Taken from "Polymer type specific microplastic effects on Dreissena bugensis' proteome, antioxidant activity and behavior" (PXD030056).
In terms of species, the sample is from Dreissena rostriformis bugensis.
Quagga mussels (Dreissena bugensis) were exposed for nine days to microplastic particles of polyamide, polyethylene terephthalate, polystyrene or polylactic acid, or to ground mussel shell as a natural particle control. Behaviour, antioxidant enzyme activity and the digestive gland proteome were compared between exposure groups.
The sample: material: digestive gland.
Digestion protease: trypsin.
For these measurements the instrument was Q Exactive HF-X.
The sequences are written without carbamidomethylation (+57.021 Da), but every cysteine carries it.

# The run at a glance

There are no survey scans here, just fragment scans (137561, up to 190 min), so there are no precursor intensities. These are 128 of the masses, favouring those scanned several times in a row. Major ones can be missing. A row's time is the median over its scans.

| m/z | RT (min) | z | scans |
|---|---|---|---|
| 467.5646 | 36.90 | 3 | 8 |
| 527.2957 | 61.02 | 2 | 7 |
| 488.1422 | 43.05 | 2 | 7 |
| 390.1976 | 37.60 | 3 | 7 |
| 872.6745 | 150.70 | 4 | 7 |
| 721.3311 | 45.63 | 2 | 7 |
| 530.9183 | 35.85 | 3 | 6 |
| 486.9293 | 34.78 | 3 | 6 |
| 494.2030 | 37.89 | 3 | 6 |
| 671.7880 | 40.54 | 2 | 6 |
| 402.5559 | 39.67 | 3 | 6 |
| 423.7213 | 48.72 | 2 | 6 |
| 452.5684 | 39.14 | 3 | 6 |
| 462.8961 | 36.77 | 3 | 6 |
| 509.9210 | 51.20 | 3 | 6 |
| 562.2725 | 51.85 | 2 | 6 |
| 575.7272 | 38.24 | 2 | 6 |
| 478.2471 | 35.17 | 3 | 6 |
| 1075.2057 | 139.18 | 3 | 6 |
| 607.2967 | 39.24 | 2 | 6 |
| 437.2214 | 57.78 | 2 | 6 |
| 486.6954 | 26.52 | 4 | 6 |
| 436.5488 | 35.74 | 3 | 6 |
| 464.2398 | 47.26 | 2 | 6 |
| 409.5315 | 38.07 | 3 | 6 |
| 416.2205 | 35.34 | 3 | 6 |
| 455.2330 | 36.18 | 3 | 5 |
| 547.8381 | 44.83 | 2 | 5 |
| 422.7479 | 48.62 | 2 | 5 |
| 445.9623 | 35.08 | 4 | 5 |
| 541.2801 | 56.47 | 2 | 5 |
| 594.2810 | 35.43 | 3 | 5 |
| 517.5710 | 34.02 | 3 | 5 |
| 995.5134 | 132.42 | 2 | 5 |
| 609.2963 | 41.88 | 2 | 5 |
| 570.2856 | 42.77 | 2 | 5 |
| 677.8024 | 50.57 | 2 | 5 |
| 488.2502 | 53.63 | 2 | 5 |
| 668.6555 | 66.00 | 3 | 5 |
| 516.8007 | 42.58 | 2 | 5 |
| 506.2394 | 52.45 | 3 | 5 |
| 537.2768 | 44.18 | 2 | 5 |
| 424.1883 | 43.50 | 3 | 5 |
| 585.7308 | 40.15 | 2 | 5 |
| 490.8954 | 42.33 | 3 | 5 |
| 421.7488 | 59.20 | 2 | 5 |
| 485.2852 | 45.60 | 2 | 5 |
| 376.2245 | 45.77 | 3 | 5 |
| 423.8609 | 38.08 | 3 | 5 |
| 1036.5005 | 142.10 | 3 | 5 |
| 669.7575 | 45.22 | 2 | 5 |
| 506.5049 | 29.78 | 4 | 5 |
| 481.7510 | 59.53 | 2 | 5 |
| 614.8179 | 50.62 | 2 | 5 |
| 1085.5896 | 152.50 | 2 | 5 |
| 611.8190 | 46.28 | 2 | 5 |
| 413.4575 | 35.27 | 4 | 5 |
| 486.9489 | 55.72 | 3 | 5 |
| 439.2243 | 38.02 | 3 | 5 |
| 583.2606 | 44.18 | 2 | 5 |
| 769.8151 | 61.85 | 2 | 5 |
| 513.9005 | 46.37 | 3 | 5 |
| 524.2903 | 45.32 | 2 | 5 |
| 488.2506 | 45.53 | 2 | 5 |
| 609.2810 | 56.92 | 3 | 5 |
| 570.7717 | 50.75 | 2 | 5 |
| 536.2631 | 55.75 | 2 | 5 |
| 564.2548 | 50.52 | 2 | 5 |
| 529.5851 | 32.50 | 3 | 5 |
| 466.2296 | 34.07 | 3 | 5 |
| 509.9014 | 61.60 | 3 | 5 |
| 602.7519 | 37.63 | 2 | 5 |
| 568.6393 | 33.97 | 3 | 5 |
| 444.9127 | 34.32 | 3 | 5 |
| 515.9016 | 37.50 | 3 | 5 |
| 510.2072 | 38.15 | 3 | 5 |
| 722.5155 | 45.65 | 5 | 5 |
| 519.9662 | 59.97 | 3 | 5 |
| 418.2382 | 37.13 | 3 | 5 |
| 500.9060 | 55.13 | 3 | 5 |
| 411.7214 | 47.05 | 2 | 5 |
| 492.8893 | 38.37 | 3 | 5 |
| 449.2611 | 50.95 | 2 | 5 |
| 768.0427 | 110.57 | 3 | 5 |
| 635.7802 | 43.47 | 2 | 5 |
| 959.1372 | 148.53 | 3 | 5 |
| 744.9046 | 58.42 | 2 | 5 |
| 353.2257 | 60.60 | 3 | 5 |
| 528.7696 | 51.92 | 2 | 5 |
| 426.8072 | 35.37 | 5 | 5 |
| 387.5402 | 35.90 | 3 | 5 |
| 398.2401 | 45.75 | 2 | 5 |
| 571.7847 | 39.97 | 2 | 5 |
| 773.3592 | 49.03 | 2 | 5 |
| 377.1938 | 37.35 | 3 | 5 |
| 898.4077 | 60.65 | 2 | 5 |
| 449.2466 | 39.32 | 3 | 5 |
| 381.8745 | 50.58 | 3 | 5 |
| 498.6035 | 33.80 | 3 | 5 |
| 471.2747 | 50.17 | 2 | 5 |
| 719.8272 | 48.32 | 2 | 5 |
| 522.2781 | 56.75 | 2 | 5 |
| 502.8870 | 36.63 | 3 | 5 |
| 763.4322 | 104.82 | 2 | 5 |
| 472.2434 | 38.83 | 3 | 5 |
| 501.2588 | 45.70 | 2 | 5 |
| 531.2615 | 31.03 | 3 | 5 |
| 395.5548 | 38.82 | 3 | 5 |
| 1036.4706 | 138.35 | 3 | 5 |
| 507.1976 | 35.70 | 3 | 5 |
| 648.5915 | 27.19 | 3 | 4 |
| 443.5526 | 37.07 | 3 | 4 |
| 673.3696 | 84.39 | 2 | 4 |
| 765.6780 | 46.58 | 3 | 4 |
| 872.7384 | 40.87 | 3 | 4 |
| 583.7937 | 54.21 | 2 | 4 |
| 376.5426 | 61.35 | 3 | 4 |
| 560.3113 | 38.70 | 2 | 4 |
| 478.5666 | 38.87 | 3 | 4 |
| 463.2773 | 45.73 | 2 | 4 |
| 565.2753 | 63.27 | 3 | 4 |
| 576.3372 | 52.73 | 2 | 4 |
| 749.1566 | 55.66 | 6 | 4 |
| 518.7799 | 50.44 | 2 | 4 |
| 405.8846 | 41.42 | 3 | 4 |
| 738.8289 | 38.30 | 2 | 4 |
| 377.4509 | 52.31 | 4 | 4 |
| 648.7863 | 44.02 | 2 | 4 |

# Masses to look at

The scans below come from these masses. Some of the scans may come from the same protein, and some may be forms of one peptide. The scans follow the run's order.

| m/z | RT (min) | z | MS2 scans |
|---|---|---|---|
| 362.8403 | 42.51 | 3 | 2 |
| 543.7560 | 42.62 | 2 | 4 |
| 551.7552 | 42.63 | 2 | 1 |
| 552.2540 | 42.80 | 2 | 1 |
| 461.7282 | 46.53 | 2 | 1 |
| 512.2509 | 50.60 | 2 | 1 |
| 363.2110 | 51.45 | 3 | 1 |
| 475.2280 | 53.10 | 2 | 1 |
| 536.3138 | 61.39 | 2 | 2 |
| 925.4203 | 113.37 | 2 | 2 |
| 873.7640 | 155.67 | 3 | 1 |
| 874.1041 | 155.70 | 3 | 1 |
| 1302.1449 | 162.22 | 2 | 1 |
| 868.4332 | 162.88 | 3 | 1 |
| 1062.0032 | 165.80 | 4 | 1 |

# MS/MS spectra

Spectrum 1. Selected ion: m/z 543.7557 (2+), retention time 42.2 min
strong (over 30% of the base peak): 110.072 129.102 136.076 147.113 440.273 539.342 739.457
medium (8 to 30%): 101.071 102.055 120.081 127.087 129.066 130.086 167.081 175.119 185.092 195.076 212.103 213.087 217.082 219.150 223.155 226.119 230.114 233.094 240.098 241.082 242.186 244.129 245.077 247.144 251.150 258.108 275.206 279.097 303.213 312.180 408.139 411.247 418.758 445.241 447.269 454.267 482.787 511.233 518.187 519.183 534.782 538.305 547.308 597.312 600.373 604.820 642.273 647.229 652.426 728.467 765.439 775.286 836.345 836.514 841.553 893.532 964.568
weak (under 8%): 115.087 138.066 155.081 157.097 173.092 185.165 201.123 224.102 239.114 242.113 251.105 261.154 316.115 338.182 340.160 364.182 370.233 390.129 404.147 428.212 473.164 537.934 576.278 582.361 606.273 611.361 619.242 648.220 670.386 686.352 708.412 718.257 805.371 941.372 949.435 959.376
Best candidate: HLMEMPSNK (99%)
Source protein: Cytosol aminopeptidase (DPMN_167154, A0A9D4IYI9, Dreissena polymorpha)
Marked peaks: [(129.102, "y1-H2O"), (110.072, "immonium H"), (147.113, "y1"), (251.150, "b2"), (223.155, "a2"), (445.241, "y4"), (130.086, "y1-NH3"), (102.055, "immonium E"), (642.273, "b5"), (511.233, "b4"), (244.129, "y2-NH3"), (364.182, "b3-H2O"), (261.154, "y2"), (576.278, "y5"), (428.212, "y4-NH3")]
Probably mixed in: QEYDEAGPSIVHRK (3+), giving b2 258.108, y2 303.213, y3 440.273, y4 539.342, y5 652.426, y6 739.457, y7 836.514, y8 893.532, y9 964.568

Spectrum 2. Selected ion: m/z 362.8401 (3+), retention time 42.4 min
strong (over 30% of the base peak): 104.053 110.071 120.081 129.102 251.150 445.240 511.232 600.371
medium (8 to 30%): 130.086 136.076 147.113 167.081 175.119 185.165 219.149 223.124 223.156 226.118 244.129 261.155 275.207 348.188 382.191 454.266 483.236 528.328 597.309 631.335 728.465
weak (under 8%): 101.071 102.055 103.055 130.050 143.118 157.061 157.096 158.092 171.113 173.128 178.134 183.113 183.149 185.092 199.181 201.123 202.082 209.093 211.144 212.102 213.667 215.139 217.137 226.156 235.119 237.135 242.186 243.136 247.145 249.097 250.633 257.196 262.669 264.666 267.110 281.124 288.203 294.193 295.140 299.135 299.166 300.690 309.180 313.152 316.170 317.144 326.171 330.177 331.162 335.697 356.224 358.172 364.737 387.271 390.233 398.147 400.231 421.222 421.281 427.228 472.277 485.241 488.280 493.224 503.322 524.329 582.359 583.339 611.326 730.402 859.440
The same neutral mass as scan 1, in a different charge state and at about the same time. Recurring here: that scan's b2, b4, y1, y2 and y4.
Best candidate: HLMEMPSNK (99%)
Source protein: Cytosol aminopeptidase (DPMN_167154, A0A9D4IYI9, Dreissena polymorpha)
Marked peaks: [(129.102, "y1-H2O"), (251.150, "b2"), (110.071, "immonium H"), (445.240, "y4"), (104.053, "immonium M"), (511.232, "b4"), (223.156, "a2"), (147.113, "y1"), (348.188, "y3"), (261.155, "y2"), (382.191, "b3"), (130.086, "y1-NH3"), (223.124, "y4 2+"), (244.129, "y2-NH3"), (483.236, "a4"), (102.055, "immonium E"), (427.228, "y4-H2O"), (330.177, "y3-H2O"), (281.124, "internal PSN-H2O"), (299.135, "internal PSN"), (331.162, "y3-NH3"), (493.224, "b4-H2O")]

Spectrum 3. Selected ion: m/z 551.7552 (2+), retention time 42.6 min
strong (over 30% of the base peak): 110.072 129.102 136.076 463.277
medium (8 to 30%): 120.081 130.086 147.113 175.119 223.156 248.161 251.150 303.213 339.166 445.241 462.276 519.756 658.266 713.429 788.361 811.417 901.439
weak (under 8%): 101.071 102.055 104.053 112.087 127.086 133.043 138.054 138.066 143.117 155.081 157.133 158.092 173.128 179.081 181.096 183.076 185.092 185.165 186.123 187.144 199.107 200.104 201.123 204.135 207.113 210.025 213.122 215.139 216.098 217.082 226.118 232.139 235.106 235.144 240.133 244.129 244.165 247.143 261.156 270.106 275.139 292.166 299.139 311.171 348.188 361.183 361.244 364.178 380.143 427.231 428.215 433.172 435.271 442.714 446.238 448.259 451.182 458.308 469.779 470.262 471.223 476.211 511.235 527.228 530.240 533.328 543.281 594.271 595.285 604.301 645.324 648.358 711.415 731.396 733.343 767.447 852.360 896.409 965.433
Relative to scan 2, this peptide measures about 16.00 Da heavier. The peaks in common include that scan's b2, b4, y1, y2, y3 and y4.
Best candidate: HLMEM[Oxidation]PSNK (60%); alternatively HLM[Oxidation]EMPSNK (40%)
The peaks do not settle the modification site.
Source protein: Cytosol aminopeptidase (DPMN_167154, A0A9D4IYI9, Dreissena polymorpha)
Marked peaks for the first candidate: [(129.102, "y1-H2O"), (110.072, "immonium H"), (251.150, "b2"), (223.156, "a2"), (147.113, "y1"), (445.241, "y4"), (130.086, "y1-NH3"), (788.361, "y7-CH4SO"), (658.266, "b5"), (519.756, "parent-CH4SO 2+"), (852.360, "y7"), (261.156, "y2"), (594.271, "b5-CH4SO"), (428.215, "y4-NH3"), (511.235, "b4"), (244.129, "y2-NH3"), (102.055, "immonium E"), (364.178, "b3-H2O"), (348.188, "y3"), (104.053, "immonium M"), (427.231, "y4-H2O")]

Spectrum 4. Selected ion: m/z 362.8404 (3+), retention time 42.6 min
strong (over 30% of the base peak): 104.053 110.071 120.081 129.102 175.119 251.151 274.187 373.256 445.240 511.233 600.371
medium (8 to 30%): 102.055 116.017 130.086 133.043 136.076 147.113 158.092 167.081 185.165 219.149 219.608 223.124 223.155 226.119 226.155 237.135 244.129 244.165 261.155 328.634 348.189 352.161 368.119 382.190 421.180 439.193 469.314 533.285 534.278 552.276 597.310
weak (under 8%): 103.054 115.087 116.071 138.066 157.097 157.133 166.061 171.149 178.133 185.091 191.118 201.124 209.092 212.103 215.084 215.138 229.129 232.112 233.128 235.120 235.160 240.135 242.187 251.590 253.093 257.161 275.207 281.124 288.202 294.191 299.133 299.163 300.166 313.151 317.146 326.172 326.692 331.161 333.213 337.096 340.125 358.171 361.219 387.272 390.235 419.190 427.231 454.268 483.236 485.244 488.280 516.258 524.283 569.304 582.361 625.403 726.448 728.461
Same precursor as scan 2 and at about the same time. Shared peaks include scan 2's b2, b3, b4, y1, y2, y3, y4 and y4 2+.
Best candidate: HLMEMPSNK (99%)
Source protein: Cytosol aminopeptidase (DPMN_167154, A0A9D4IYI9, Dreissena polymorpha)
Marked peaks: [(129.102, "y1-H2O"), (110.071, "immonium H"), (251.151, "b2"), (445.240, "y4"), (104.053, "immonium M"), (511.233, "b4"), (223.155, "a2"), (147.113, "y1"), (348.189, "y3"), (261.155, "y2"), (382.190, "b3"), (130.086, "y1-NH3"), (223.124, "y4 2+"), (244.129, "y2-NH3"), (102.055, "immonium E"), (483.236, "a4"), (427.231, "y4-H2O"), (299.133, "internal PSN"), (331.161, "y3-NH3"), (281.124, "internal PSN-H2O")]

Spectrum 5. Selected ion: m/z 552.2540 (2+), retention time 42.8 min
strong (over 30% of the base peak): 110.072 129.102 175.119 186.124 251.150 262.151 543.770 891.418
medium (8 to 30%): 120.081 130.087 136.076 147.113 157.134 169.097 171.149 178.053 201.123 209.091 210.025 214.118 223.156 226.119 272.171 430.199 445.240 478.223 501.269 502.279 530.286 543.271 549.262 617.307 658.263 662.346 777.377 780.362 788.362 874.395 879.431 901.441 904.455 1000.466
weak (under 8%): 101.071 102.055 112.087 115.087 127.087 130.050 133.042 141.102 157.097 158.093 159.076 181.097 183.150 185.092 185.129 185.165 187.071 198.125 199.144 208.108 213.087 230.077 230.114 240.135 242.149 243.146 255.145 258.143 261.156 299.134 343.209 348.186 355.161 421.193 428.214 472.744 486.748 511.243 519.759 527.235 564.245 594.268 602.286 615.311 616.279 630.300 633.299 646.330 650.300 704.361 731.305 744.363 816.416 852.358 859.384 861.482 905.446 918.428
Best candidate: HLM[Oxidation]EMPSNK at M+1 (60%); alternatively HLMEM[Oxidation]PSNK at M+1 (25%)
The peaks do not settle the modification site.
Source protein: Cytosol aminopeptidase (DPMN_167154, A0A9D4IYI9, Dreissena polymorpha)
Marked peaks for the first candidate: [(129.102, "y1-H2O"), (110.072, "immonium H"), (251.150, "b2"), (223.156, "a2"), (147.113, "y1"), (445.240, "y4"), (130.087, "y1-NH3"), (214.118, "y4-H2O 2+"), (788.362, "y7-CH4SO"), (658.263, "b5"), (901.441, "y8-CH4SO"), (519.759, "parent-CH4SO 2+"), (102.055, "immonium E"), (261.156, "y2"), (594.268, "b5-CH4SO"), (428.214, "y4-NH3"), (852.358, "y7"), (348.186, "y3"), (243.146, "y2-H2O")]

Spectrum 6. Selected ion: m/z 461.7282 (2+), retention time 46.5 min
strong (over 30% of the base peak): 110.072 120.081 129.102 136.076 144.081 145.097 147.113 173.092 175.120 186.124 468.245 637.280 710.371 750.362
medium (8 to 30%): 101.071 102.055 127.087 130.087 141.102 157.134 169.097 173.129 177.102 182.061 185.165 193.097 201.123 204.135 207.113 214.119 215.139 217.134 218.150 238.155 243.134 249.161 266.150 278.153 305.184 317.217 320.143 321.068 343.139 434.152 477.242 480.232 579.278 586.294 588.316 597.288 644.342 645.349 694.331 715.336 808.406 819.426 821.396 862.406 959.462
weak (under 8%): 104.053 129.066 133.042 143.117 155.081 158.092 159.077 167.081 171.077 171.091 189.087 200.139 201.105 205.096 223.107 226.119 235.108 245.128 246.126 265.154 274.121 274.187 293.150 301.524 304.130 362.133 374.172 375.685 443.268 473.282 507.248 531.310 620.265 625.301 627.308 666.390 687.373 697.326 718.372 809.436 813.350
Best candidate: TAICCLGK (99%)
Source protein: Cytosol aminopeptidase (DPMN_167154, A0A9D4IYI9, Dreissena polymorpha)
Marked peaks: [(186.124, "y2-H2O"), (129.102, "y1-H2O"), (145.097, "a2"), (637.280, "y5"), (147.113, "y1"), (750.362, "y6"), (173.092, "b2"), (130.087, "y1-NH3"), (477.242, "y4"), (204.135, "y2"), (317.217, "y3"), (821.396, "y7"), (133.042, "immonium C(cam)"), (375.685, "y6 2+"), (155.081, "b2-H2O")]

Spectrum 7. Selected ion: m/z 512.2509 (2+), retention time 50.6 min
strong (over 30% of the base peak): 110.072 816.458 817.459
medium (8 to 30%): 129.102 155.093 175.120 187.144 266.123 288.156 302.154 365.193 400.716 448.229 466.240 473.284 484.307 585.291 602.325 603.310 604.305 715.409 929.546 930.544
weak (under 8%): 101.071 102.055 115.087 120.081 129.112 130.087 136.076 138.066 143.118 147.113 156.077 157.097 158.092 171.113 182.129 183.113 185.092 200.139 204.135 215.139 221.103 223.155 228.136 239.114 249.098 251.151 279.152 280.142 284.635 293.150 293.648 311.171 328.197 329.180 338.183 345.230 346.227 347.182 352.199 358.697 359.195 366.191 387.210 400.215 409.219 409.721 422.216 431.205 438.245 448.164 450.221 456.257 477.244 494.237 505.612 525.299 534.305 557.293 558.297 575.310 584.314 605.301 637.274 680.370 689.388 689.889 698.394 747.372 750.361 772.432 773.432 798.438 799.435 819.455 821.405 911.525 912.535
Compared with scan 6, the neutral mass is about 101.05 Da heavier. The peaks in common include scan 6's y1, y2, y4, y5, y6 and y7.
Best candidate: TTAICCLGK (85%)
Source protein: Cytosol aminopeptidase (DPMN_167154, A0A9D4IYI9, Dreissena polymorpha)
Marked peaks: [(129.102, "y1-H2O"), (130.087, "y1-NH3"), (821.405, "y7"), (637.274, "y5"), (185.092, "b2-H2O"), (147.113, "y1"), (750.361, "y6"), (204.135, "y2"), (477.244, "y4")]

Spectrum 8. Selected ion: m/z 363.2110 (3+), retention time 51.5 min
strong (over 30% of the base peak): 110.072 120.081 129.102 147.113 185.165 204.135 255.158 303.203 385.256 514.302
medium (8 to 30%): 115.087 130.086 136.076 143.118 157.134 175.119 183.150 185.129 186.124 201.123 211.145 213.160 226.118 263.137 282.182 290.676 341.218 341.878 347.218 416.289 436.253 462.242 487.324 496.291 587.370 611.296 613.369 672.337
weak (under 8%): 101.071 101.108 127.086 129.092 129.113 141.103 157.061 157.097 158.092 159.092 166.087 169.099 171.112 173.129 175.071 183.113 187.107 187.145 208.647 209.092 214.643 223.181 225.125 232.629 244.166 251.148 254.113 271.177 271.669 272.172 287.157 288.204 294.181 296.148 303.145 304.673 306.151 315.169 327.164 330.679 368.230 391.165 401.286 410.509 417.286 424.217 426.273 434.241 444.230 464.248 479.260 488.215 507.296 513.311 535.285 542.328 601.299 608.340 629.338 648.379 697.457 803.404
Best candidate: M[Oxidation]DKPLALVGK (99%)
Source protein: Cytosol aminopeptidase (DPMN_167154, A0A9D4IYI9, Dreissena polymorpha)
Marked peaks: [(204.135, "y2"), (129.102, "y1-H2O"), (303.203, "y3"), (147.113, "y1"), (416.289, "y4"), (130.086, "y1-NH3"), (487.324, "y5"), (186.124, "y2-H2O"), (341.218, "internal ALVG"), (282.182, "internal PLA"), (672.337, "b6"), (341.878, "parent-CH4SO 3+"), (697.457, "y7"), (244.166, "y5 2+"), (187.107, "y2-NH3"), (608.340, "b6-CH4SO"), (327.164, "b3-CH4SO"), (391.165, "b3"), (424.217, "b4-CH4SO"), (208.647, "y4 2+"), (601.299, "b5"), (101.108, "immonium K"), (488.215, "b4"), (434.241, "b8-NH3 2+")]

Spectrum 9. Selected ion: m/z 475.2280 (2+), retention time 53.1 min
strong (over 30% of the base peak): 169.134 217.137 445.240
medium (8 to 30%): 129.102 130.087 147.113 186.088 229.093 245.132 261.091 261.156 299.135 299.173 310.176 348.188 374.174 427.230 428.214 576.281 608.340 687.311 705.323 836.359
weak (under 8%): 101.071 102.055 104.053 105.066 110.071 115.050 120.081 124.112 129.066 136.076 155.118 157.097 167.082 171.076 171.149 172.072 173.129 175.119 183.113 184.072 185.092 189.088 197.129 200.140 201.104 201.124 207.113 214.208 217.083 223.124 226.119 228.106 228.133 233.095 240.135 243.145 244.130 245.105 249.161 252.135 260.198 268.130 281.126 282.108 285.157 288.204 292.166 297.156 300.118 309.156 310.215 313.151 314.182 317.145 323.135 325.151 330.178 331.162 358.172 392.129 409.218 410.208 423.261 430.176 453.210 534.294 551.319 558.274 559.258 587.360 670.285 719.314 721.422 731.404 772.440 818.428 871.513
Compared with scan 1, this peptide measures about 137.06 Da lighter. Recurring here: scan 1's y1, y2, y4 and y5. Moved by the same mass: scan 1's b4 to 374.174 (b3 here).
Best candidate: LMEMPSNK (99%)
Source protein: Cytosol aminopeptidase (DPMN_167154, A0A9D4IYI9, Dreissena polymorpha)
Marked peaks: [(445.240, "y4"), (217.137, "a2"), (705.323, "y6"), (576.281, "y5"), (129.102, "y1-H2O"), (245.132, "b2"), (147.113, "y1"), (261.156, "y2"), (836.359, "y7"), (261.091, "internal ME"), (428.214, "y4-NH3"), (687.311, "y6-H2O"), (427.230, "y4-H2O"), (348.188, "y3"), (299.135, "internal PSN"), (130.087, "y1-NH3"), (374.174, "b3"), (104.053, "immonium M"), (233.095, "internal ME-CO"), (281.126, "internal PSN-H2O"), (185.092, "internal PS"), (244.130, "y2-NH3"), (558.274, "y5-H2O"), (167.082, "internal PS-H2O"), (330.178, "y3-H2O"), (102.055, "immonium E"), (559.258, "y5-NH3"), (392.129, "internal MEM"), (331.162, "y3-NH3"), (157.097, "internal PS-CO"), (243.145, "y2-H2O"), (223.124, "y4 2+"), (430.176, "internal MPSN")]

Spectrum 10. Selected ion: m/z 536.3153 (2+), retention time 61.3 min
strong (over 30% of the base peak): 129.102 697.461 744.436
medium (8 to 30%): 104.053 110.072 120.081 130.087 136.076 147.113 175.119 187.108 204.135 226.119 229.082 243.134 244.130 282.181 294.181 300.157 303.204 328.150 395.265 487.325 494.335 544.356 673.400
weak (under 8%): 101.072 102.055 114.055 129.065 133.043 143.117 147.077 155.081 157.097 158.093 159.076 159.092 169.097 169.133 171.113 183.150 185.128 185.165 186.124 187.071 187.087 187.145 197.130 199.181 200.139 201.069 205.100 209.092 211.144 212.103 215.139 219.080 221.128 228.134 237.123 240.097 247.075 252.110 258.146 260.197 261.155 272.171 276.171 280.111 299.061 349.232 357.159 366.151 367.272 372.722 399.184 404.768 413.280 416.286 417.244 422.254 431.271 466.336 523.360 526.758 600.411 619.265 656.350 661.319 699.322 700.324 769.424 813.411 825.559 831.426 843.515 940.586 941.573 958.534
Relative to scan 8, this peptide measures about 16.00 Da lighter. The peaks in common include that scan's y1, y2, y3, y4, y5 and y7. Shifted by that mass: that scan's b6 to 656.350.
Best candidate: MDKPLALVGK (99%)
Source protein: Cytosol aminopeptidase (DPMN_167154, A0A9D4IYI9, Dreissena polymorpha)
Marked peaks: [(129.102, "y1-H2O"), (697.461, "y7"), (204.135, "y2"), (147.113, "y1"), (395.265, "internal PLAL"), (282.181, "internal PLA"), (104.053, "immonium M"), (130.087, "y1-NH3"), (303.204, "y3"), (494.335, "internal PLALV"), (187.108, "y2-NH3"), (487.325, "y5"), (416.286, "y4"), (186.124, "y2-H2O"), (600.411, "y6"), (825.559, "y8"), (413.280, "y8 2+"), (940.586, "y9"), (247.075, "b2"), (769.424, "b7"), (219.080, "a2"), (656.350, "b6"), (404.768, "y8-NH3 2+"), (357.159, "b3-H2O"), (349.232, "y7 2+")]

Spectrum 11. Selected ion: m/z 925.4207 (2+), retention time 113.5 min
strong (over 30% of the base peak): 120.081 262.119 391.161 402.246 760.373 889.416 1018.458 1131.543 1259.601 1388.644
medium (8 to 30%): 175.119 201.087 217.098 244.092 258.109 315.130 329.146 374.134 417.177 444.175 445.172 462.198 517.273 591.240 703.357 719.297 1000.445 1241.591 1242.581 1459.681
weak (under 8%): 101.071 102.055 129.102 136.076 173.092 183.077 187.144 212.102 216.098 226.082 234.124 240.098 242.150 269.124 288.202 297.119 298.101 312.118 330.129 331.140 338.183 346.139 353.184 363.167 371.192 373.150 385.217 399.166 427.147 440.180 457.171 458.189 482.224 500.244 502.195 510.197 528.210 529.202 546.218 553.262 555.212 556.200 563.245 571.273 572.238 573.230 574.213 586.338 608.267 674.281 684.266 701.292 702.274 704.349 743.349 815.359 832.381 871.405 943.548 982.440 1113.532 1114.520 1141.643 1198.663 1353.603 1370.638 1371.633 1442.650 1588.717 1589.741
Best candidate: FNEAEQIEEGWDNIR (99%)
Source protein: Cytosol aminopeptidase (DPMN_167154, A0A9D4IYI9, Dreissena polymorpha)
Marked peaks: [(1018.458, "y8"), (760.373, "y6"), (1131.543, "y9"), (262.119, "b2"), (889.416, "y7"), (120.081, "immonium F"), (391.161, "b3"), (1259.601, "y10"), (402.246, "y3"), (1388.644, "y11"), (1459.681, "y12"), (517.273, "y4"), (244.092, "internal NE"), (1242.581, "y10-NH3"), (175.119, "y1"), (445.172, "b4-NH3"), (374.134, "b3-NH3"), (315.130, "internal NEA"), (462.198, "b4"), (1000.445, "y8-H2O"), (703.357, "y5"), (444.175, "internal NEAE"), (591.240, "b5"), (1241.591, "y10-H2O"), (329.146, "internal AEQ"), (258.109, "internal EQ"), (719.297, "b6"), (201.087, "internal EA"), (288.202, "y2"), (1371.633, "y11-H2O isotope"), (702.274, "b6-NH3"), (574.213, "b5-NH3"), (1370.638, "y11-H2O"), (871.405, "y7-H2O"), (234.124, "a2"), (573.230, "b5-H2O"), (1588.717, "y13"), (226.082, "internal NE-H2O"), (330.129, "internal EAE"), (297.119, "internal NEA-H2O"), (312.118, "internal EAE-H2O"), (373.150, "b3-H2O"), (240.098, "internal EQ-H2O"), (385.217, "y3-NH3"), (832.381, "b7"), (815.359, "b7-NH3"), (502.195, "internal EEGW"), (183.077, "internal EA-H2O"), (458.189, "internal EAEQ"), (743.349, "y6-NH3"), (353.184, "internal EQI-H2O"), (500.244, "y4-NH3"), (216.098, "internal NE-CO"), (363.167, "a3"), (371.192, "internal EQI"), (102.055, "immonium E"), (101.071, "immonium Q"), (701.292, "b6-H2O"), (1442.650, "y12-NH3"), (1114.520, "y9-NH3"), (173.092, "internal EA-CO"), (242.150, "internal QI"), (563.245, "a5"), (1113.532, "y9-H2O")]

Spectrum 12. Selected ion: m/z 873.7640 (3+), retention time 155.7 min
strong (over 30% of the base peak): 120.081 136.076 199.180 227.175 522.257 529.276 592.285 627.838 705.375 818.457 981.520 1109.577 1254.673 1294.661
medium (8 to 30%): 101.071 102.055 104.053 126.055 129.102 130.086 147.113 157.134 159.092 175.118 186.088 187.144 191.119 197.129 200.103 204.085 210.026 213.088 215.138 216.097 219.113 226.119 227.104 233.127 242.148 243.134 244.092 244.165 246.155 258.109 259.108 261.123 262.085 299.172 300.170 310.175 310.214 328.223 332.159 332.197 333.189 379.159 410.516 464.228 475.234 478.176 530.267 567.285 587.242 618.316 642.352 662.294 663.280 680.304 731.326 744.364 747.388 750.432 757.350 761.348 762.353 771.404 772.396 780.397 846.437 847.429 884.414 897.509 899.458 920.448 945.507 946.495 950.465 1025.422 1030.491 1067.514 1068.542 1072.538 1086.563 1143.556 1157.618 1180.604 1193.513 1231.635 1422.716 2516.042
Best candidate: M[Oxidation]NSFLAVAQGSNEPPYFLEVVYK (90%)
Source protein: Cytosol aminopeptidase (DPMN_167154, A0A9D4IYI9, Dreissena polymorpha)
Marked peaks: [(136.076, "immonium Y"), (120.081, "immonium F"), (1254.673, "y10"), (627.838, "y10 2+"), (129.102, "y1-H2O"), (310.175, "y2"), (101.071, "immonium Q"), (1157.618, "y9"), (147.113, "y1"), (262.085, "b2"), (104.053, "immonium M"), (680.304, "b6"), (762.353, "b7-NH3"), (750.432, "y6"), (662.294, "b6-H2O"), (663.280, "b6-NH3"), (478.176, "b4-H2O"), (897.509, "y7"), (332.197, "internal FLA"), (102.055, "immonium E"), (242.148, "internal AVA"), (130.086, "y1-NH3"), (299.172, "internal VAQ")]
Probably mixed in: IITITGTEEQIQNAQYLLQMSAR (3+), giving y1 175.118, b2 227.175, y2 246.155, b3 328.223, y3 333.189, y4 464.228, y5 592.285, y7 818.457, y8 981.520, b10 1086.563, y9 1109.577, y10 1180.604, y11 1294.661, y12 1422.716

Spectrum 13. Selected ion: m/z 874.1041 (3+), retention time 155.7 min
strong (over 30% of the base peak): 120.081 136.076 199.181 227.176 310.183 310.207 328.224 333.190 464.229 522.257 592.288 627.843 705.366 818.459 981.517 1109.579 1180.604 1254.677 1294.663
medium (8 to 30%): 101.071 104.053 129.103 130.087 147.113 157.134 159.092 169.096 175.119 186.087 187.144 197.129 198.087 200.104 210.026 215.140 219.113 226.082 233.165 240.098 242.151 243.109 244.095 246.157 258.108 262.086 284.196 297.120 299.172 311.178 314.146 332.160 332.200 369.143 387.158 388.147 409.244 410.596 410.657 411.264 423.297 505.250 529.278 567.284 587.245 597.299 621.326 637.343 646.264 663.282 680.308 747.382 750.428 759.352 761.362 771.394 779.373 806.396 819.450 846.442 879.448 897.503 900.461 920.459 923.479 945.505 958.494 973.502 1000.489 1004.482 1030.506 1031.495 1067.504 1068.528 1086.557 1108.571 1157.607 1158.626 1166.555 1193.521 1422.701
Best candidate: M[Oxidation]NSFLAVAQGSNEPPYFLEVVYK at M+1 (85%)
Source protein: Cytosol aminopeptidase (DPMN_167154, A0A9D4IYI9, Dreissena polymorpha)
Marked peaks: [(136.076, "immonium Y"), (627.843, "y10 2+"), (120.081, "immonium F"), (1254.677, "y10"), (101.071, "immonium Q"), (129.103, "y1-H2O"), (147.113, "y1"), (262.086, "b2"), (1157.607, "y9"), (897.503, "y7"), (680.308, "b6"), (779.373, "b7"), (130.087, "y1-NH3"), (663.282, "b6-NH3"), (242.151, "internal AVA"), (299.172, "internal VAQ"), (750.428, "y6"), (388.147, "internal GSNE"), (761.362, "b7-H2O"), (409.244, "y3"), (198.087, "b2-CH4SO"), (284.196, "internal LAV"), (104.053, "immonium M")]

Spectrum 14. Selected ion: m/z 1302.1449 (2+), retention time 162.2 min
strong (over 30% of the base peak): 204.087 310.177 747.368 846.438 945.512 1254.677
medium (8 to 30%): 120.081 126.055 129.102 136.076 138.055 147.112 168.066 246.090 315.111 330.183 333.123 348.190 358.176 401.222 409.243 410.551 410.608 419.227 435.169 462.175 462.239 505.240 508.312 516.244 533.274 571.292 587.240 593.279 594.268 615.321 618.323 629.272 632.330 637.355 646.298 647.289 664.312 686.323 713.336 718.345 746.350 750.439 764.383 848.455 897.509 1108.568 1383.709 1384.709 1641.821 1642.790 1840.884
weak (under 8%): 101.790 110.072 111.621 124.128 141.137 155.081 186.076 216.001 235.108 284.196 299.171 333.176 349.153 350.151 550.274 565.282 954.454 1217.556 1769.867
Compared with scan 12, the neutral mass is about 15.99 Da lighter. Recurring here: that scan's y1, y2, y6, y7 and y10. Moved by the same mass: that scan's b2 to 246.090, b6 to 664.312.
Best candidate: MNSFLAVAQGSNEPPYFLEVVYK (99%)
Source protein: Cytosol aminopeptidase (DPMN_167154, A0A9D4IYI9, Dreissena polymorpha)
Marked peaks: [(1254.677, "y10"), (747.368, "internal PPYFLE"), (310.177, "y2"), (1641.821, "y14"), (647.289, "b6-NH3"), (664.312, "b6"), (409.243, "y3"), (333.123, "b3"), (637.355, "y5"), (508.312, "y4"), (897.509, "y7"), (348.190, "internal SFL"), (593.279, "b5"), (246.090, "b2"), (750.439, "y6"), (462.175, "b4-H2O"), (419.227, "internal SFLA"), (147.112, "y1"), (315.111, "b3-H2O"), (120.081, "immonium F"), (129.102, "y1-H2O"), (505.240, "internal PPYF"), (136.076, "immonium Y"), (746.350, "b7-NH3"), (1384.709, "y11 isotope"), (330.183, "internal SFL-H2O"), (646.298, "b6-H2O"), (358.176, "internal PPY"), (1383.709, "y11"), (1769.867, "y15"), (565.282, "a5"), (349.153, "internal NSF"), (299.171, "internal VAQ"), (284.196, "internal LAV")]

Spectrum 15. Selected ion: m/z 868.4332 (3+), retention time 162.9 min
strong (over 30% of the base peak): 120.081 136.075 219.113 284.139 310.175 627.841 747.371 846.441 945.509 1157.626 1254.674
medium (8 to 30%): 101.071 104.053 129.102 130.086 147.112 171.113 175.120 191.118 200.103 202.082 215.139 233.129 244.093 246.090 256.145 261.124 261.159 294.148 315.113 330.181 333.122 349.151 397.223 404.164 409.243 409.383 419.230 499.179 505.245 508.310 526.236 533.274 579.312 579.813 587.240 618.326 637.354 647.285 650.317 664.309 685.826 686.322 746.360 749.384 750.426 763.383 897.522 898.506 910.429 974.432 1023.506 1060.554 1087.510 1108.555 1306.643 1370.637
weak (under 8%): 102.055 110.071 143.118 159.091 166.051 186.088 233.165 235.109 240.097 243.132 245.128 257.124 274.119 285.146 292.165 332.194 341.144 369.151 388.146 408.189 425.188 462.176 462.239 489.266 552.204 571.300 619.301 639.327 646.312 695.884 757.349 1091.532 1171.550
Same neutral mass as scan 14, in a different charge state. Shared peaks include scan 14's b3, b6, y1, y2, y3, y4, y5 and y10.
Best candidate: MNSFLAVAQGSNEPPYFLEVVYK (99%)
Source protein: Cytosol aminopeptidase (DPMN_167154, A0A9D4IYI9, Dreissena polymorpha)
Marked peaks: [(627.841, "y10 2+"), (1254.674, "y10"), (120.081, "immonium F"), (1157.626, "y9"), (747.371, "internal PPYFLE"), (136.075, "immonium Y"), (310.175, "y2"), (129.102, "y1-H2O"), (147.112, "y1"), (246.090, "b2"), (579.813, "y9 2+ isotope"), (650.317, "internal PYFLE"), (200.103, "internal AQ"), (579.312, "y9 2+"), (749.384, "y12 2+"), (333.122, "b3"), (104.053, "immonium M"), (409.243, "y3"), (233.129, "internal PY-CO"), (664.309, "b6"), (637.354, "y5"), (130.086, "y1-NH3"), (261.124, "internal PY"), (244.093, "internal NE"), (261.159, "internal FL"), (508.310, "y4"), (746.360, "b7-NH3"), (505.245, "internal PPYF"), (763.383, "b7"), (202.082, "internal NS"), (349.151, "internal NSF"), (419.230, "internal SFLA"), (618.326, "internal PPYFL"), (215.139, "internal LE-CO"), (315.113, "b3-H2O"), (171.113, "internal AV"), (647.285, "b6-NH3"), (101.071, "immonium Q"), (102.055, "immonium E"), (235.109, "internal SF"), (462.176, "b4-H2O"), (243.132, "internal LE"), (186.088, "internal QG"), (489.266, "internal FLEV"), (332.194, "internal FLA"), (292.165, "y2-H2O"), (143.118, "internal AV-CO"), (233.165, "internal FL-CO"), (408.189, "internal PYF"), (341.144, "internal NEP"), (388.146, "internal GSNE"), (257.124, "internal AQG")]

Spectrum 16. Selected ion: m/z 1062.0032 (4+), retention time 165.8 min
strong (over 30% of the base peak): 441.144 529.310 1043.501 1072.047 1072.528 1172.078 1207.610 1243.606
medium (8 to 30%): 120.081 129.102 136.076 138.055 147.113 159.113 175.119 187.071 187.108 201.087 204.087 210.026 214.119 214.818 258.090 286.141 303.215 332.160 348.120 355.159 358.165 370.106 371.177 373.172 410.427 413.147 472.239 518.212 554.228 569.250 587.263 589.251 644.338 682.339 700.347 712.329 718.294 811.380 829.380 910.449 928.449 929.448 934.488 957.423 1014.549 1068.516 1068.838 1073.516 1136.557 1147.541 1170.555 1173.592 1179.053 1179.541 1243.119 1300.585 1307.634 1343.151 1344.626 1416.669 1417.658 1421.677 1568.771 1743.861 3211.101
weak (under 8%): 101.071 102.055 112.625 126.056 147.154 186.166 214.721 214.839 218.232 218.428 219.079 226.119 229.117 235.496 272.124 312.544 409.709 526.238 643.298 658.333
Best candidate: SVGEVELEVDPCLMAEAAAEGGYLALFEYDELKDPEKR at M+2 (90%)
Source protein: Cytosol aminopeptidase (DPMN_167154, A0A9D4IYI9, Dreissena polymorpha)
Marked peaks: [(529.310, "y4"), (1172.078, "y20 2+"), (1072.047, "y18 2+"), (1207.610, "y21 2+"), (1343.151, "y24 2+"), (303.215, "y2"), (1136.557, "y19 2+"), (1307.634, "y23 2+"), (644.338, "y5"), (175.119, "y1"), (187.108, "b2"), (472.239, "b5"), (373.172, "b4"), (120.081, "immonium F"), (136.076, "immonium Y"), (1568.771, "y12"), (159.113, "a2"), (1243.119, "y22 2+"), (355.159, "b4-H2O"), (1014.549, "y8"), (1421.677, "y11"), (286.141, "internal VGE"), (214.119, "internal AAA"), (371.177, "internal PCL"), (226.119, "b3-H2O"), (272.124, "internal AEA"), (102.055, "immonium E")]

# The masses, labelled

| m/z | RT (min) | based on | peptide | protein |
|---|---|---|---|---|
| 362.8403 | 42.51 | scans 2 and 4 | HLMEMPSNK | Cytosol aminopeptidase (A0A9D4IYI9) |
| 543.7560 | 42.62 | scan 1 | HLMEMPSNK | Cytosol aminopeptidase (A0A9D4IYI9) |
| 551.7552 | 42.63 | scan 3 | HLMEM[Oxidation]PSNK (site uncertain) | Cytosol aminopeptidase (A0A9D4IYI9) |
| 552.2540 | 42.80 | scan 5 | HLM[Oxidation]EMPSNK at M+1 (site uncertain) | Cytosol aminopeptidase (A0A9D4IYI9) |
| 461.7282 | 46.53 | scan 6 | TAICCLGK | Cytosol aminopeptidase (A0A9D4IYI9) |
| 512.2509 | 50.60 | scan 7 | TTAICCLGK | Cytosol aminopeptidase (A0A9D4IYI9) |
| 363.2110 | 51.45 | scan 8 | M[Oxidation]DKPLALVGK | Cytosol aminopeptidase (A0A9D4IYI9) |
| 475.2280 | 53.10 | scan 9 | LMEMPSNK | Cytosol aminopeptidase (A0A9D4IYI9) |
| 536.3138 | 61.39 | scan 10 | MDKPLALVGK | Cytosol aminopeptidase (A0A9D4IYI9) |
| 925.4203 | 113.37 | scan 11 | FNEAEQIEEGWDNIR | Cytosol aminopeptidase (A0A9D4IYI9) |
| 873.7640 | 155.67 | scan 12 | M[Oxidation]NSFLAVAQGSNEPPYFLEVVYK | Cytosol aminopeptidase (A0A9D4IYI9) |
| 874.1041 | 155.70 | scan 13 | M[Oxidation]NSFLAVAQGSNEPPYFLEVVYK at M+1 | Cytosol aminopeptidase (A0A9D4IYI9) |
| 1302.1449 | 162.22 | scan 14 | MNSFLAVAQGSNEPPYFLEVVYK | Cytosol aminopeptidase (A0A9D4IYI9) |
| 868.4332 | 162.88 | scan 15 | MNSFLAVAQGSNEPPYFLEVVYK | Cytosol aminopeptidase (A0A9D4IYI9) |
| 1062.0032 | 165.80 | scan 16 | SVGEVELEVDPCLMAEAAAEGGYLALFEYDELKDPEKR at M+2 | Cytosol aminopeptidase (A0A9D4IYI9) |

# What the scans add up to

- Scans 1, 2, 3, 4, 5, 6, 7, 8, 9, 10, 11, 12, 13, 14, 15 and 16: 8 peptides of Cytosol aminopeptidase (DPMN_167154, A0A9D4IYI9, Dreissena polymorpha). These scans cover residues 66-74, 79-93, 105-142, 185-193, 228-250 and 256-265 of its 505 residues.